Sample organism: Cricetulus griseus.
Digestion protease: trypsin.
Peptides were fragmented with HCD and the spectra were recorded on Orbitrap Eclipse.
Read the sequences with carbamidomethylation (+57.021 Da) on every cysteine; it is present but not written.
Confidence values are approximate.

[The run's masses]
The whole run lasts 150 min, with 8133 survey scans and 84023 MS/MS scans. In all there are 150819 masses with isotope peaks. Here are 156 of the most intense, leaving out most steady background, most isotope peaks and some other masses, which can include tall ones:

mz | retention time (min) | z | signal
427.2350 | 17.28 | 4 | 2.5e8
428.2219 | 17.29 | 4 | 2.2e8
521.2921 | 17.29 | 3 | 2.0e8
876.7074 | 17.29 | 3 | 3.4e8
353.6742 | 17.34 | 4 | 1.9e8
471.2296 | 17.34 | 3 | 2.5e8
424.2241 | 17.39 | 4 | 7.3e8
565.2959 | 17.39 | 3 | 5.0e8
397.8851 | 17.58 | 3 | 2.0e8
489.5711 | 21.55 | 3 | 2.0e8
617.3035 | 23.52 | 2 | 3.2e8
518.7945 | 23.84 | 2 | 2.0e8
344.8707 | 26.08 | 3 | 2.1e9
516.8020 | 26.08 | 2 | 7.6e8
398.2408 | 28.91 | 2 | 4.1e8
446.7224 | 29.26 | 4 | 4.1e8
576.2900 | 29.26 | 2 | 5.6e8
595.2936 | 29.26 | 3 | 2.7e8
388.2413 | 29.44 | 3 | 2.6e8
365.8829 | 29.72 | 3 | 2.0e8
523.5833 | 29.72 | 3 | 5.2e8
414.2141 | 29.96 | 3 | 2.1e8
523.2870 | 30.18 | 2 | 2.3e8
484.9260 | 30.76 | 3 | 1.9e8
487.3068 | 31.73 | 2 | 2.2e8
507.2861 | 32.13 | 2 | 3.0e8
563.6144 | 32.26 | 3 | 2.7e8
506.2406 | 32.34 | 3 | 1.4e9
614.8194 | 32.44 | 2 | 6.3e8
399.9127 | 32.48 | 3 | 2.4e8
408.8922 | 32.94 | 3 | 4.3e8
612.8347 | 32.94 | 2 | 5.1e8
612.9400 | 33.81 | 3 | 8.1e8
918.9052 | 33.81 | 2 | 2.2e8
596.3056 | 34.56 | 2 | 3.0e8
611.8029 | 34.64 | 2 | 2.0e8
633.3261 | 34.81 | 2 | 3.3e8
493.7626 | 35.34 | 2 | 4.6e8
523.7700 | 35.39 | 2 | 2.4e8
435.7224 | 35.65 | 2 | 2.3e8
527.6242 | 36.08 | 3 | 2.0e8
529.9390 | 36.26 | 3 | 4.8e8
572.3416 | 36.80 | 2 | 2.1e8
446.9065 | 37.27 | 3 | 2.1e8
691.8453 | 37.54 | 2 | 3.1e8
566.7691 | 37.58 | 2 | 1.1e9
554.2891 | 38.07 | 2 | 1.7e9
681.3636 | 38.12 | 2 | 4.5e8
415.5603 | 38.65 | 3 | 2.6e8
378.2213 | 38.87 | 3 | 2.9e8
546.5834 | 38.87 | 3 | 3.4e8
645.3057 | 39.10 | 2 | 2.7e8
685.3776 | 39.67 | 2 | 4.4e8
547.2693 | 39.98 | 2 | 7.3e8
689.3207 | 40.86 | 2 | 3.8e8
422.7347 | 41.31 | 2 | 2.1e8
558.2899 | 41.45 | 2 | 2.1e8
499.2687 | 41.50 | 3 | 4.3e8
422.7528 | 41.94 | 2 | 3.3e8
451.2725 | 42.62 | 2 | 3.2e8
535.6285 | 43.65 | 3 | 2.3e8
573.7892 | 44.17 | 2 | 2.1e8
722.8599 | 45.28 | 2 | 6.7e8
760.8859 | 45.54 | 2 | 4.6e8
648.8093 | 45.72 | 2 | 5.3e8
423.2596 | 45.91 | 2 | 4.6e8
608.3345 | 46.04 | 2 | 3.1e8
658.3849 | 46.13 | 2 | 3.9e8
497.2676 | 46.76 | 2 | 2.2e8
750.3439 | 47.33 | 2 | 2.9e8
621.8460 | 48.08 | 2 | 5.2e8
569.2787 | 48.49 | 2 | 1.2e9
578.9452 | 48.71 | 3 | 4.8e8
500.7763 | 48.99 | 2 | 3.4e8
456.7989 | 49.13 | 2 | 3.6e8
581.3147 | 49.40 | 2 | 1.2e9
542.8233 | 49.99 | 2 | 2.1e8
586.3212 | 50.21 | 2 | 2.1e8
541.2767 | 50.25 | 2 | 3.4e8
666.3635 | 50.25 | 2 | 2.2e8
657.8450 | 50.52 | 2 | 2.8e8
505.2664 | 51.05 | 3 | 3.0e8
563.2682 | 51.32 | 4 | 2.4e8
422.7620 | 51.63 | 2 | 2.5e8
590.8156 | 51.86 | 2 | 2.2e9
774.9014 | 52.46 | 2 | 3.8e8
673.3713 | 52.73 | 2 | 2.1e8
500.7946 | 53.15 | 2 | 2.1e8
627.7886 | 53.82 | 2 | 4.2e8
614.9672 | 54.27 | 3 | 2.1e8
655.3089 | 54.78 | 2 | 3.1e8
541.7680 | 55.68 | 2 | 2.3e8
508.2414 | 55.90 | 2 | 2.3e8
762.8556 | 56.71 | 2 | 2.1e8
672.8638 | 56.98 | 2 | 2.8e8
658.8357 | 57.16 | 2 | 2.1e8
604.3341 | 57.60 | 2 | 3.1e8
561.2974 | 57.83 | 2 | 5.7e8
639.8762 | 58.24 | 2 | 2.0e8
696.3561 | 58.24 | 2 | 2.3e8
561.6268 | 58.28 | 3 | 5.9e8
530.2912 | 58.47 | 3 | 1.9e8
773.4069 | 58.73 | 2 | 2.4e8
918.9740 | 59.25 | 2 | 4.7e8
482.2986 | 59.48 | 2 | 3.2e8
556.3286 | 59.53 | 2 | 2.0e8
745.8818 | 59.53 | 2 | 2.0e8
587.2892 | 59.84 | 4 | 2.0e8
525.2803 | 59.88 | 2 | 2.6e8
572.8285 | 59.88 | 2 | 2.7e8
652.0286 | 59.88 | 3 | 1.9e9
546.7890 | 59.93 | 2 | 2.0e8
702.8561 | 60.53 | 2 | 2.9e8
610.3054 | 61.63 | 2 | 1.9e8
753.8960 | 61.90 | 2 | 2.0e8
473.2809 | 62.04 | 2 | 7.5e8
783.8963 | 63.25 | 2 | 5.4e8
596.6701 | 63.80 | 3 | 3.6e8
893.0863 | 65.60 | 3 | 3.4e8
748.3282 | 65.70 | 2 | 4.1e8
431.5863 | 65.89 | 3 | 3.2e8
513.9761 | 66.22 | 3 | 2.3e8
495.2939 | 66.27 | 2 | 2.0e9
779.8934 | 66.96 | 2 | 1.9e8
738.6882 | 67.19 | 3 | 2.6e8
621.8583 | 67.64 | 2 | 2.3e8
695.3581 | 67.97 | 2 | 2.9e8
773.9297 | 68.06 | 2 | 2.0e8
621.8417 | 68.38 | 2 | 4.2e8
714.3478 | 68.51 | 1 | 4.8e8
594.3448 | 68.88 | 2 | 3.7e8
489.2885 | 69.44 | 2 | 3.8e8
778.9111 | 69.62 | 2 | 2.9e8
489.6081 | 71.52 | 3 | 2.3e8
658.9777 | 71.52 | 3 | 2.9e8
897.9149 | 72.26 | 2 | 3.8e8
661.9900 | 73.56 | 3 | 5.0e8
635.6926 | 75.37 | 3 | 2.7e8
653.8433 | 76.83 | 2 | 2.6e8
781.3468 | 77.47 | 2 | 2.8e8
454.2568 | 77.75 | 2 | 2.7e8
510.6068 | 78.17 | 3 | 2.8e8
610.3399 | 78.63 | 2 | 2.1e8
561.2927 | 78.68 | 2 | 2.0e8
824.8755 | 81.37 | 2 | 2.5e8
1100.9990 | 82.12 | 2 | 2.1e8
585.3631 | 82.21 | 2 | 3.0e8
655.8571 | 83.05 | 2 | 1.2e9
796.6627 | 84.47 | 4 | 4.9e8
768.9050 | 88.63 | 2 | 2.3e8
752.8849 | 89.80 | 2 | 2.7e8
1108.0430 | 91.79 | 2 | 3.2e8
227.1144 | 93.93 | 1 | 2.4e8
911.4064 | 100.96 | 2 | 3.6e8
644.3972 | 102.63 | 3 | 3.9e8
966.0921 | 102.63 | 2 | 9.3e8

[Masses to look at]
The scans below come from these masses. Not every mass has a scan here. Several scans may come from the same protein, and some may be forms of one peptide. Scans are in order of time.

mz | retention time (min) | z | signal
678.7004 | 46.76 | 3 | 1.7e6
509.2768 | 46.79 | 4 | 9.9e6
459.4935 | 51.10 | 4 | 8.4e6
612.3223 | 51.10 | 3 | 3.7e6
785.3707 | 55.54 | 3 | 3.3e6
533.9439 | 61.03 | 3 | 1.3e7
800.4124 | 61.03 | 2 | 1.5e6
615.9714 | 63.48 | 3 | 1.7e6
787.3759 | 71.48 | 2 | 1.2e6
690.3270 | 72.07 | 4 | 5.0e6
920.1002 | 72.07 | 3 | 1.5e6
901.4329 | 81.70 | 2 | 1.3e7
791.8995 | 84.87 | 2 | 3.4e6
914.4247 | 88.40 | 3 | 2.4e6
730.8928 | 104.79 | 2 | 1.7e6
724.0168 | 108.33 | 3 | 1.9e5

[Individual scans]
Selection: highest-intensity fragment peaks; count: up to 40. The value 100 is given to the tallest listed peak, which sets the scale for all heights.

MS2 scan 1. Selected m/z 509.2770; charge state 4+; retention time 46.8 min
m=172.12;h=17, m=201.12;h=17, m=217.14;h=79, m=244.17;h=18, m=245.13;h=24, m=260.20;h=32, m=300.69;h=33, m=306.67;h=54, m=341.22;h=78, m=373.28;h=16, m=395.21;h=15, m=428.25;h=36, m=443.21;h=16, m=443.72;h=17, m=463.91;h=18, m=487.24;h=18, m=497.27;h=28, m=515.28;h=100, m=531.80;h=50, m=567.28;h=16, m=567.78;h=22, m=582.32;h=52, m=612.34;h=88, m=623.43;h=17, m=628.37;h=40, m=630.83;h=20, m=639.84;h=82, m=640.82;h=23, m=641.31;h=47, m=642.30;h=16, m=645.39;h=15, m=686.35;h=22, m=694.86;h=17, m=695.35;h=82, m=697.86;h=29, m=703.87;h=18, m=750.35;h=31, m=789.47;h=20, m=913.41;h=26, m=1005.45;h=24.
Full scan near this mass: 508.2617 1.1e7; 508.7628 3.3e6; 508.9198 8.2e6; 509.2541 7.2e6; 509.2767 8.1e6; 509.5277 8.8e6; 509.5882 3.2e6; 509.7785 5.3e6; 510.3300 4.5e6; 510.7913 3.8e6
Peak annotations: 260.20 y2; 373.28 y3; 623.43 y5; 531.80 y9^2; 582.32 y10^2; 639.84 y11^2; 703.87 y12^2; 428.25 b4; 515.28 b5; 628.37 b6; 630.83 y11-H2O^2; 694.86 y12-H2O^2; 695.35 y12-NH3^2; 497.27 b5-H2O; 201.12 SL internal
Best match: AKLDSLQDTGMNHHLLLK
Estimated confidence: firm, 99%
Probable second peptide in the scan: MLFKDDYPSSPPK [z=3] - 244.17 y2; 245.13 b2; 341.22 y3; 612.34 y6; 750.35 b6; 913.41 b7; 1005.45 y9

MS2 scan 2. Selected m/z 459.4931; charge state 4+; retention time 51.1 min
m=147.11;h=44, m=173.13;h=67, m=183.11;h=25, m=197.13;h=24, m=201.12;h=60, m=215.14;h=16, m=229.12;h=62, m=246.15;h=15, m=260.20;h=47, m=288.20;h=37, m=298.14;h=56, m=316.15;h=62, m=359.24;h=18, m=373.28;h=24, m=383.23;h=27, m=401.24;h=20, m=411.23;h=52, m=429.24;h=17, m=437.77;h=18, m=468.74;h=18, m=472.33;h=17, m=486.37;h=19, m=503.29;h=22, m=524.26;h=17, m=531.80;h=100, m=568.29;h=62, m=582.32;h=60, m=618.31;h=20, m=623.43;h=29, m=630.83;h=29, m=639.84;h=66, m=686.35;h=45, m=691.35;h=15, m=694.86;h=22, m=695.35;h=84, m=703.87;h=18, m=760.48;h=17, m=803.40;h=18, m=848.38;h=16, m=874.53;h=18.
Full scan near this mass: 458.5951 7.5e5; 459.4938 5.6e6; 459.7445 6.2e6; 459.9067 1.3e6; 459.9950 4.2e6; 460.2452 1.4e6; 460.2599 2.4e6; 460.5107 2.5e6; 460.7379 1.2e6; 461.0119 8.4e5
Against scan 1, the neutral mass is about 199.14 Da lighter. The peaks in common include that scan's y2, y3, y5, y9^2, y10^2, y11^2 and y12^2. Moved by the same mass: scan 1's b4 to 229.12 (b2 here), b5 to 316.15 (b3 here), b6 to 429.24 (b4 here).
Peak annotations: 147.11 y1; 260.20 y2; 373.28 y3; 486.37 y4; 623.43 y5; 760.48 y6; 874.53 y7; 437.77 y7^2; 503.29 y8^2; 531.80 y9^2; 582.32 y10^2; 639.84 y11^2; 703.87 y12^2; 229.12 b2; 316.15 b3; 429.24 b4; 630.83 y11-H2O^2; 694.86 y12-H2O^2; 695.35 y12-NH3^2; 298.14 b3-H2O; 411.23 b4-H2O; 201.12 a2; 401.24 a4
Best match: LDSLQDTGMNHHLLLK
Estimated confidence: firm, 99%

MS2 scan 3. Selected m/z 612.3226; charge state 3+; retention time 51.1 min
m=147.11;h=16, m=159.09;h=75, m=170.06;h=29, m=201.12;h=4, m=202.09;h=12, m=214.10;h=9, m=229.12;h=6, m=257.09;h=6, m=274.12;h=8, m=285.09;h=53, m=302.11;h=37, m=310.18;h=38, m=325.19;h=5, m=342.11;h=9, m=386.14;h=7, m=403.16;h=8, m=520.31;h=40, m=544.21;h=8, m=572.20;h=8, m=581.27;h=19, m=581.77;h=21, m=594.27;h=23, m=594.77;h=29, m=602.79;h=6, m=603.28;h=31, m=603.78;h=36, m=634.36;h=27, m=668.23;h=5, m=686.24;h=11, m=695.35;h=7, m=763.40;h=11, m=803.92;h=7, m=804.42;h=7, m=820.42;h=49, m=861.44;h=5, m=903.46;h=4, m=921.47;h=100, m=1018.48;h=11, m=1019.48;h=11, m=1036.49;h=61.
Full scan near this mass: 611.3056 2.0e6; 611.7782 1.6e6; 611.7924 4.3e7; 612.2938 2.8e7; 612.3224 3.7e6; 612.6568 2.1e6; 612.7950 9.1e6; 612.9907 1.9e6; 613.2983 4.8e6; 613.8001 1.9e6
Peak annotations: 147.11 y1; 803.92 y14^2; 861.44 y15^2; 229.12 b2; 695.35 y12-NH3^2; 201.12 a2; 804.42 y14^2 iso1
Best match: LDSLQDTGMNHHLLLK
Estimated confidence: tentative, 60%
Probable second peptide in the scan: WDTGENPIYK [z=2] - 302.11 b2; 310.18 y2; 403.16 b3; 520.31 y4; 634.36 y5; 763.40 y6; 820.42 y7; 921.47 y8; 1036.49 y9

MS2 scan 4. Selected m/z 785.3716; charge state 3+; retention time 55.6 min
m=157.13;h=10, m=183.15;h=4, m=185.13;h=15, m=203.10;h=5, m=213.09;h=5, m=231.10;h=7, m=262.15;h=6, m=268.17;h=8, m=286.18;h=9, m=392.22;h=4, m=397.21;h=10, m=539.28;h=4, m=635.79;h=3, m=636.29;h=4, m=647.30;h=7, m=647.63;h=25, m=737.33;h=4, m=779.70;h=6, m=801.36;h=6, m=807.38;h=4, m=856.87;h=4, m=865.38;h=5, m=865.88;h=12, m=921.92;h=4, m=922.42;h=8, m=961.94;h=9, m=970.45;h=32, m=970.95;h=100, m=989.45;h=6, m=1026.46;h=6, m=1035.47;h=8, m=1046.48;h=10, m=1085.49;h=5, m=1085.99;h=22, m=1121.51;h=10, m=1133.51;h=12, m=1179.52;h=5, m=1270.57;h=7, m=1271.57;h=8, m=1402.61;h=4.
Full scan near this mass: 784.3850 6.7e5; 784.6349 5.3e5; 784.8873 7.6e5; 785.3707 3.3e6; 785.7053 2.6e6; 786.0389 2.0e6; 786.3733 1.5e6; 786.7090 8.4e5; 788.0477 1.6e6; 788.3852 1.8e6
Peak annotations: 262.15 y2; 989.45 y9; 1046.48 y10; 1133.51 y11; 1270.57 y12; 635.79 y12^2; 865.38 y16^2; 921.92 y17^2; 970.45 y18^2; 1085.49 y20^2; 185.13 b2; 286.18 b3; 961.94 y18-NH3^2; 1026.46 y19-NH3^2; 268.17 b3-H2O; 397.21 b4-H2O; 157.13 a2; 779.70 precursor-NH3^3; 539.28 PLEQA internal; 636.29 y12^2 iso1; 922.42 y17^2 iso1; 1271.57 y12 iso1
Best match: LATEPLEQAMHSGPSGEEVESR
Estimated confidence: good, 90%

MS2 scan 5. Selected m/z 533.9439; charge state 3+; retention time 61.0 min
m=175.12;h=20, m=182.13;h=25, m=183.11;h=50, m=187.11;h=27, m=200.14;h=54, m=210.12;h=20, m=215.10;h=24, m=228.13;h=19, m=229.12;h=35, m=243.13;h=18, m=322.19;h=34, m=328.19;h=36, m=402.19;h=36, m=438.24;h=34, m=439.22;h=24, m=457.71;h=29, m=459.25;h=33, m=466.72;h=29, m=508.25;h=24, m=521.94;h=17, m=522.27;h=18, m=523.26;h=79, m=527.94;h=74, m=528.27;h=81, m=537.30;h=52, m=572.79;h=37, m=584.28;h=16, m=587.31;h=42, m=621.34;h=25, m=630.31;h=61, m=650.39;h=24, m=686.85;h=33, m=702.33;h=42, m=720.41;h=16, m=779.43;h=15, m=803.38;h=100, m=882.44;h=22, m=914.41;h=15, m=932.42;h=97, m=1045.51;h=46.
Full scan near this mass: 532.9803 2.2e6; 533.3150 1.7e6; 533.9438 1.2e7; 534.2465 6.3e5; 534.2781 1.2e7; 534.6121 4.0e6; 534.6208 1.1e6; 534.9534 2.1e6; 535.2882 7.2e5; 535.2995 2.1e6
Peak annotations: 175.12 y1; 322.19 y2; 459.25 y3; 587.31 y4; 702.33 y5; 803.38 y6; 402.19 y6^2; 932.42 y7; 466.72 y7^2; 1045.51 y8; 523.26 y8^2; 572.79 y9^2; 630.31 y10^2; 686.85 y11^2; 228.13 b2; 914.41 y7-H2O; 457.71 y7-H2O^2; 210.12 b2-H2O; 438.24 b4-H2O; 439.22 b4-NH3; 537.30 b5-H2O; 650.39 b6-H2O; 779.43 b7-H2O; 200.14 a2; 527.94 precursor-H2O^3; 187.11 DV-CO internal; 215.10 DV internal; 229.12 ID internal; 243.13 LE internal; 328.19 VID internal; 528.27 precursor-H2O^3 iso1
Best match: QVIDVLETDQHFR
Estimated confidence: firm, 99%
Probable second peptide in the scan: RPSENLGQVLFGER [z=3] - 508.25 y4; 584.28 b5; 621.34 y5; 720.41 y6; 882.44 b8

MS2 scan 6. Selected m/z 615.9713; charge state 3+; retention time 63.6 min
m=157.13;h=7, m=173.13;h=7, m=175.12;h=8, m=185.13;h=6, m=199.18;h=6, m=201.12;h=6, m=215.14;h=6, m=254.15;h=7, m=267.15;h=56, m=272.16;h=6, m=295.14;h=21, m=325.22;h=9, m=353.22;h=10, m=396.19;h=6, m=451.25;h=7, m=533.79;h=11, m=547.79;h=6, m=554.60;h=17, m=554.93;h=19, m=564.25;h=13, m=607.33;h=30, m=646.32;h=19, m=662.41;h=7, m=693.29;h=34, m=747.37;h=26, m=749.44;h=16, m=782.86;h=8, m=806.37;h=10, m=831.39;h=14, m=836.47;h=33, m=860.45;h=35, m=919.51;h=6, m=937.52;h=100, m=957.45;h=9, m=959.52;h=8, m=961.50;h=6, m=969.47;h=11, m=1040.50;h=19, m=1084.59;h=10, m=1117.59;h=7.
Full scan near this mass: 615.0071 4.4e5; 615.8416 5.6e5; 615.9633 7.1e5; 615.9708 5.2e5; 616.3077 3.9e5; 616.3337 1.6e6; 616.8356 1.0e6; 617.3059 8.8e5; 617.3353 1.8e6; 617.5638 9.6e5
Peak annotations: 957.45 y8; 782.86 y13^2; 831.39 y14^2; 554.60 y14^3; 185.13 b2; 254.15 y4-H2O^2; 157.13 a2; 554.93 y14^3 iso1
Best match: IAPSEMFLSETDKYSK
Estimated confidence: tentative, 60%

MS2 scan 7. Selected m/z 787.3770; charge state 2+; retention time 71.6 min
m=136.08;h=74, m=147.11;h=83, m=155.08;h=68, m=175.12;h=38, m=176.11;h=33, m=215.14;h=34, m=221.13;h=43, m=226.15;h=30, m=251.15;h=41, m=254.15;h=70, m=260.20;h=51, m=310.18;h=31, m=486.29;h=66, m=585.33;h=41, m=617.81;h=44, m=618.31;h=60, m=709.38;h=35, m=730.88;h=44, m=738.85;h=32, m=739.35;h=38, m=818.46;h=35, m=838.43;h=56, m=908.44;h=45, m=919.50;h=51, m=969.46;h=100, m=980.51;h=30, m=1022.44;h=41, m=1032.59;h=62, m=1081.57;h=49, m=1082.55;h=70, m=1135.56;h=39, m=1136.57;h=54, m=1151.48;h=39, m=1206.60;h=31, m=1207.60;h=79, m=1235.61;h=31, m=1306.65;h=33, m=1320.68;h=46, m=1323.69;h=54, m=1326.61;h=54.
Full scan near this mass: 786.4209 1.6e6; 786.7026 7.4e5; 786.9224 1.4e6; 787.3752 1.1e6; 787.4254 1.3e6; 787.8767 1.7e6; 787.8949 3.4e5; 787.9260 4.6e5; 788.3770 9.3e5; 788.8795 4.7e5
Peak annotations: 147.11 y1; 260.20 y2; 738.85 y12^2; 1022.44 b9; 1151.48 b10; 136.08 imm(Y); 739.35 y12^2 iso1
Best match: PPDTGLYYDEYLK
Estimated confidence: fair, 65%

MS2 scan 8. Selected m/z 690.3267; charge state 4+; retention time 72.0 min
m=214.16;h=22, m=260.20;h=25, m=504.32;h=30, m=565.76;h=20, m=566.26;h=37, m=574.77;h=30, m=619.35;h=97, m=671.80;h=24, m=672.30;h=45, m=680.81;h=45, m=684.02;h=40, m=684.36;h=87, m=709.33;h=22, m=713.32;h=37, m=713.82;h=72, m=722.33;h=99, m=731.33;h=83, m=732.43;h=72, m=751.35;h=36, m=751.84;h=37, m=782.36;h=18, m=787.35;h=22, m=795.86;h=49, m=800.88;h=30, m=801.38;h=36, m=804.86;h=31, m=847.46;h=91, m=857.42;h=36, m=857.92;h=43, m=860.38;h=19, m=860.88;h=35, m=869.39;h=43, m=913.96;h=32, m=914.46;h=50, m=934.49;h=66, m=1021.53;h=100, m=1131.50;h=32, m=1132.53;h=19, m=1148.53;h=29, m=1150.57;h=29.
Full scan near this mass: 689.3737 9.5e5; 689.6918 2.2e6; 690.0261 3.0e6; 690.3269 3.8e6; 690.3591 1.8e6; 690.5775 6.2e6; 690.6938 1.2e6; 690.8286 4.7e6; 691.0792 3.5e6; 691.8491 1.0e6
Peak annotations: 260.20 y2; 504.32 y4; 619.35 y5; 732.43 y6; 847.46 y7; 934.49 y8; 1021.53 y9; 1150.57 y10; 1148.53 b9; 574.77 b9^2; 680.81 b11^2; 731.33 b12^2; 804.86 b13^2; 869.39 b14^2; 1131.50 b9-NH3; 565.76 b9-H2O^2; 566.26 b9-NH3^2; 671.80 b11-H2O^2; 672.30 b11-NH3^2; 722.33 b12-H2O^2; 795.86 b13-H2O^2; 860.38 b14-H2O^2; 860.88 b14-NH3^2
Best match: QFEHLNHQNPDTFESSDLDMLIK
Estimated confidence: firm, 99%

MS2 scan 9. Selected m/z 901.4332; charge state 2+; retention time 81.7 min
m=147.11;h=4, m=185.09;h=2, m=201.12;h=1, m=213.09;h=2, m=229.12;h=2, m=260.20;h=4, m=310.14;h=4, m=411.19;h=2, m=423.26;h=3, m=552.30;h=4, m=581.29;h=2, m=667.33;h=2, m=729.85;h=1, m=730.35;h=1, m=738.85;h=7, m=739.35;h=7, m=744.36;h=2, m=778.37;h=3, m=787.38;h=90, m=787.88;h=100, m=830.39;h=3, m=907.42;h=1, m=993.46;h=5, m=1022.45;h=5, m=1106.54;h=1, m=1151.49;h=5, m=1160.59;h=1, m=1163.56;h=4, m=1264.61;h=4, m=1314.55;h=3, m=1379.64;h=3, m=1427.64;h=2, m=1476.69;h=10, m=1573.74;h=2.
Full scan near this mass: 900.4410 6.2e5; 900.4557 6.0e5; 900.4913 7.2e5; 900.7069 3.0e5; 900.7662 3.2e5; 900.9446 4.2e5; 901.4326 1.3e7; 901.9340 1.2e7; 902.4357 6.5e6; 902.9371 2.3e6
Peak annotations: 147.11 y1; 260.20 y2; 423.26 y3; 552.30 y4; 667.33 y5; 830.39 y6; 993.46 y7; 1106.54 y8; 1163.56 y9; 1264.61 y10; 1379.64 y11; 1476.69 y12; 738.85 y12^2; 1573.74 y13; 787.38 y13^2; 229.12 b2; 729.85 y12-H2O^2; 778.37 y13-H2O^2; 201.12 a2; 185.09 DP-CO internal; 213.09 DP internal; 310.14 DPP internal; 411.19 PPDT internal; 581.29 PPDTGL internal; 730.35 y12-H2O^2 iso1; 739.35 y12^2 iso1; 787.88 y13^2 iso1
Best match: IDPPDTGLYYDEYLK
Estimated confidence: firm, 99%

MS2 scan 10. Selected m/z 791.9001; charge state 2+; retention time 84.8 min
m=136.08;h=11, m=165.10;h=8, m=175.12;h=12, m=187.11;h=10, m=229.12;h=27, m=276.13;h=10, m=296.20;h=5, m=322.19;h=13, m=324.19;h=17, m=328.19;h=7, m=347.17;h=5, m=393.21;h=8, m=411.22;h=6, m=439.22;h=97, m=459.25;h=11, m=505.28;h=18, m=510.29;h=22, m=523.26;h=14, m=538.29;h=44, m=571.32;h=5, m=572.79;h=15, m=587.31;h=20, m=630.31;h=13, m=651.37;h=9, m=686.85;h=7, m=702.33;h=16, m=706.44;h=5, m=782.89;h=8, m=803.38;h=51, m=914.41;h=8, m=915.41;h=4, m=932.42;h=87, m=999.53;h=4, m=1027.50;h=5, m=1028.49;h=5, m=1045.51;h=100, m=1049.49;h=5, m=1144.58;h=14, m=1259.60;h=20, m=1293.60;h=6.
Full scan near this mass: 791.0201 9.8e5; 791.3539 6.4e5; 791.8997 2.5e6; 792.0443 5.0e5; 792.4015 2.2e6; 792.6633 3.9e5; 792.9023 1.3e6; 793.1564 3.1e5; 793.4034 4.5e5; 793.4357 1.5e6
Relative to scan 5, the neutral mass is about 17.02 Da lighter. Shared peaks include scan 5's y5, y6, y7, y8, y8^2, y9^2, y10^2 and y11^2.
Peak annotations: 175.12 y1; 322.19 y2; 459.25 y3; 587.31 y4; 702.33 y5; 803.38 y6; 932.42 y7; 1045.51 y8; 523.26 y8^2; 1144.58 y9; 572.79 y9^2; 1259.60 y10; 630.31 y10^2; 686.85 y11^2; 324.19 b3; 439.22 b4; 538.29 b5; 651.37 b6; 914.41 y7-H2O; 915.41 y7-NH3; 1027.50 y8-H2O; 1028.49 y8-NH3; 296.20 a3; 411.22 a4; 510.29 a5; 782.89 precursor-H2O^2; 229.12 ID internal; 328.19 VID internal
Best match: [Gln->pyro-Glu]-QVIDVLETDQHFR
Estimated confidence: firm, 99%

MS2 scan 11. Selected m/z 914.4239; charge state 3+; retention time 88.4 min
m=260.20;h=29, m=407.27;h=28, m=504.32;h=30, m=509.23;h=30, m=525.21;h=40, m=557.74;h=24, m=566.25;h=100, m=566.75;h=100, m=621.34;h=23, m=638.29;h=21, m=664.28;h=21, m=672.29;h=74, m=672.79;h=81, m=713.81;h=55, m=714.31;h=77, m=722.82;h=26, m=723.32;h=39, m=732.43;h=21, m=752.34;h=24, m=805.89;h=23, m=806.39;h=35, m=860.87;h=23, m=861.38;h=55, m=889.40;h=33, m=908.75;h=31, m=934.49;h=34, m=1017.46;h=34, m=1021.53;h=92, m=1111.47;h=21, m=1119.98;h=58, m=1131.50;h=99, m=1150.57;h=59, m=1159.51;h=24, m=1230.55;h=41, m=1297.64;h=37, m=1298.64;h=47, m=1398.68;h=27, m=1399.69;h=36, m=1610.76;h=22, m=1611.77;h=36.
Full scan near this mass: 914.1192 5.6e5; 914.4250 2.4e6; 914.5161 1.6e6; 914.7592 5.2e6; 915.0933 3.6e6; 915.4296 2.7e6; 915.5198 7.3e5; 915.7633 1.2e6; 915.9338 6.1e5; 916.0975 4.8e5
Relative to scan 8, the neutral mass is about 17.03 Da lighter. Recurring here: that scan's y2, y4, y6, y8, y9 and y10. Moved by the same mass, divided by the ion's charge: scan 8's b9 to 1131.50, b9^2 to 566.25, b11^2 to 672.29, b12^2 to 722.82, b14^2 to 860.87.
Peak annotations: 260.20 y2; 504.32 y4; 732.43 y6; 934.49 y8; 1021.53 y9; 1150.57 y10; 1297.64 y11; 1398.68 y12; 1610.76 y14; 805.89 y14^2; 525.21 b4; 638.29 b5; 752.34 b6; 889.40 b7; 1017.46 b8; 509.23 b8^2; 1131.50 b9; 566.25 b9^2; 672.29 b11^2; 722.82 b12^2; 860.87 b14^2; 557.74 b9-NH3^2; 713.81 b12-H2O^2; 908.75 precursor-NH3^3; 566.75 b9^2 iso1; 672.79 b11^2 iso1; 714.31 b12-H2O^2 iso1; 723.32 b12^2 iso1; 806.39 y14^2 iso1; 1298.64 y11 iso1; 1399.69 y12 iso1; 1611.77 y14 iso1
Best match: [Gln->pyro-Glu]-QFEHLNHQNPDTFESSDLDMLIK
Estimated confidence: firm, 99%

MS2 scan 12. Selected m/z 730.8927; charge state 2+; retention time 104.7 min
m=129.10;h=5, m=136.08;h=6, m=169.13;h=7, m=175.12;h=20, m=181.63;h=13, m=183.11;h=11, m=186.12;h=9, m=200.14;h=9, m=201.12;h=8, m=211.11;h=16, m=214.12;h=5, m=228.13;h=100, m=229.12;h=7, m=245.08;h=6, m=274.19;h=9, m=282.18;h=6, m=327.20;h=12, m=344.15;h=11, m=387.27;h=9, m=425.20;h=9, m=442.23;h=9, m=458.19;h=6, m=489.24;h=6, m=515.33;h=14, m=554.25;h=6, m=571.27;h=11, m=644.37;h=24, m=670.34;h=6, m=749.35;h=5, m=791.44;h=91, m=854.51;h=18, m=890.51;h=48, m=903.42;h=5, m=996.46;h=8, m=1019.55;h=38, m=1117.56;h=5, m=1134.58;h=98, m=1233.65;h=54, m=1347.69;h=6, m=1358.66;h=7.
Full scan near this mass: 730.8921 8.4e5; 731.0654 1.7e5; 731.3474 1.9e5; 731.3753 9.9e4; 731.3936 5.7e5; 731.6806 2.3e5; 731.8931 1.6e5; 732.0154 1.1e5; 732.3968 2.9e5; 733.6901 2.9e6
Peak annotations: 175.12 y1; 274.19 y2; 387.27 y3; 515.33 y4; 644.37 y5; 791.44 y6; 890.51 y7; 1019.55 y8; 1134.58 y9; 1233.65 y10; 1347.69 y11; 228.13 b2; 327.20 b3; 442.23 b4; 571.27 b5; 670.34 b6; 1117.56 y9-NH3; 211.11 b2-NH3; 425.20 b4-NH3; 554.25 b5-NH3; 200.14 a2; 186.12 NV-CO internal; 201.12 EV-CO internal; 214.12 NV internal; 229.12 EV internal; 245.08 DE internal; 344.15 VDE internal; 458.19 NVDE internal
Best match: LNVDEVFEQLVR
Estimated confidence: firm, 99%

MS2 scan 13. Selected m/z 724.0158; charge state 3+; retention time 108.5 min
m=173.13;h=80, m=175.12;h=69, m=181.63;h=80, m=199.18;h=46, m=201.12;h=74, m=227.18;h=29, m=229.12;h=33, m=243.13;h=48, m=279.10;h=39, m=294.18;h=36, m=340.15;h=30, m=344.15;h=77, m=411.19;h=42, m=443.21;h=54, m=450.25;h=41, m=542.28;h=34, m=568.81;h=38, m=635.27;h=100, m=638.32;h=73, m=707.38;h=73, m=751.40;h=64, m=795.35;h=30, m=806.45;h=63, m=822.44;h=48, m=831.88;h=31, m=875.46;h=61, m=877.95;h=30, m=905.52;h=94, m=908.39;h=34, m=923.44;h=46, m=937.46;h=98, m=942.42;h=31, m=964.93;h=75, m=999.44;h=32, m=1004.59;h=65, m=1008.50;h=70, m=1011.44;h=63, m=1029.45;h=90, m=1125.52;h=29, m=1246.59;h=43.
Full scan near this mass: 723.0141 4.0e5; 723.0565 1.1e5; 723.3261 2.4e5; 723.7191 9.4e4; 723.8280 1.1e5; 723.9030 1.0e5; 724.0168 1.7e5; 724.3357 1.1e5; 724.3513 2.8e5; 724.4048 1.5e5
Peak annotations: no assignments
Best match: unidentified

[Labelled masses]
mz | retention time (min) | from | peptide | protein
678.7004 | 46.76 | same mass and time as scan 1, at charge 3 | AKLDSLQDTGMNHHLLLK | Nucleobindin 2 (A0A8C2LRY5)
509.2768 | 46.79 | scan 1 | AKLDSLQDTGMNHHLLLK | Nucleobindin 2 (A0A8C2LRY5)
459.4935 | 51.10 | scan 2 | LDSLQDTGMNHHLLLK | Nucleobindin 2 (A0A8C2LRY5)
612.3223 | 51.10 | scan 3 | LDSLQDTGMNHHLLLK (uncertain) | Nucleobindin 2 (A0A8C2LRY5), if the peptide is right
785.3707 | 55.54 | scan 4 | LATEPLEQAMHSGPSGEEVESR | Cars1
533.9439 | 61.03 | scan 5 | QVIDVLETDQHFR | Nucleobindin 2 (A0A8C2LRY5)
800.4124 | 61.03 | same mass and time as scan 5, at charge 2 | QVIDVLETDQHFR | Nucleobindin 2 (A0A8C2LRY5)
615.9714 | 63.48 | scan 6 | IAPSEMFLSETDKYSK (uncertain) | Cars1, if the peptide is right
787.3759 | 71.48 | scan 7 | PPDTGLYYDEYLK (uncertain) | Nucleobindin 2 (A0A8C2LRY5), if the peptide is right
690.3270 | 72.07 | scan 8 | QFEHLNHQNPDTFESSDLDMLIK | Nucleobindin 2 (A0A8C2LRY5)
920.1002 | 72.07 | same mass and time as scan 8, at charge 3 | QFEHLNHQNPDTFESSDLDMLIK | Nucleobindin 2 (A0A8C2LRY5)
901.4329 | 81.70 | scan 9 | IDPPDTGLYYDEYLK | Nucleobindin 2 (A0A8C2LRY5)
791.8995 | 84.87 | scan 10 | [Gln->pyro-Glu]-QVIDVLETDQHFR | Nucleobindin 2 (A0A8C2LRY5)
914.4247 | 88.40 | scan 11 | [Gln->pyro-Glu]-QFEHLNHQNPDTFESSDLDMLIK | Nucleobindin 2 (A0A8C2LRY5)
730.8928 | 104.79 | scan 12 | LNVDEVFEQLVR | Rras
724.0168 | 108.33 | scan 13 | not assigned | -

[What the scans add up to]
- Scans 1, 2, 5, 8, 9, 10 and 11: 5 peptides of Nucleobindin 2 (A0A8C2LRY5). These scans cover residues 45-72 and 120-160 of its 420 residues. Scans 3 and 7 may belong here too.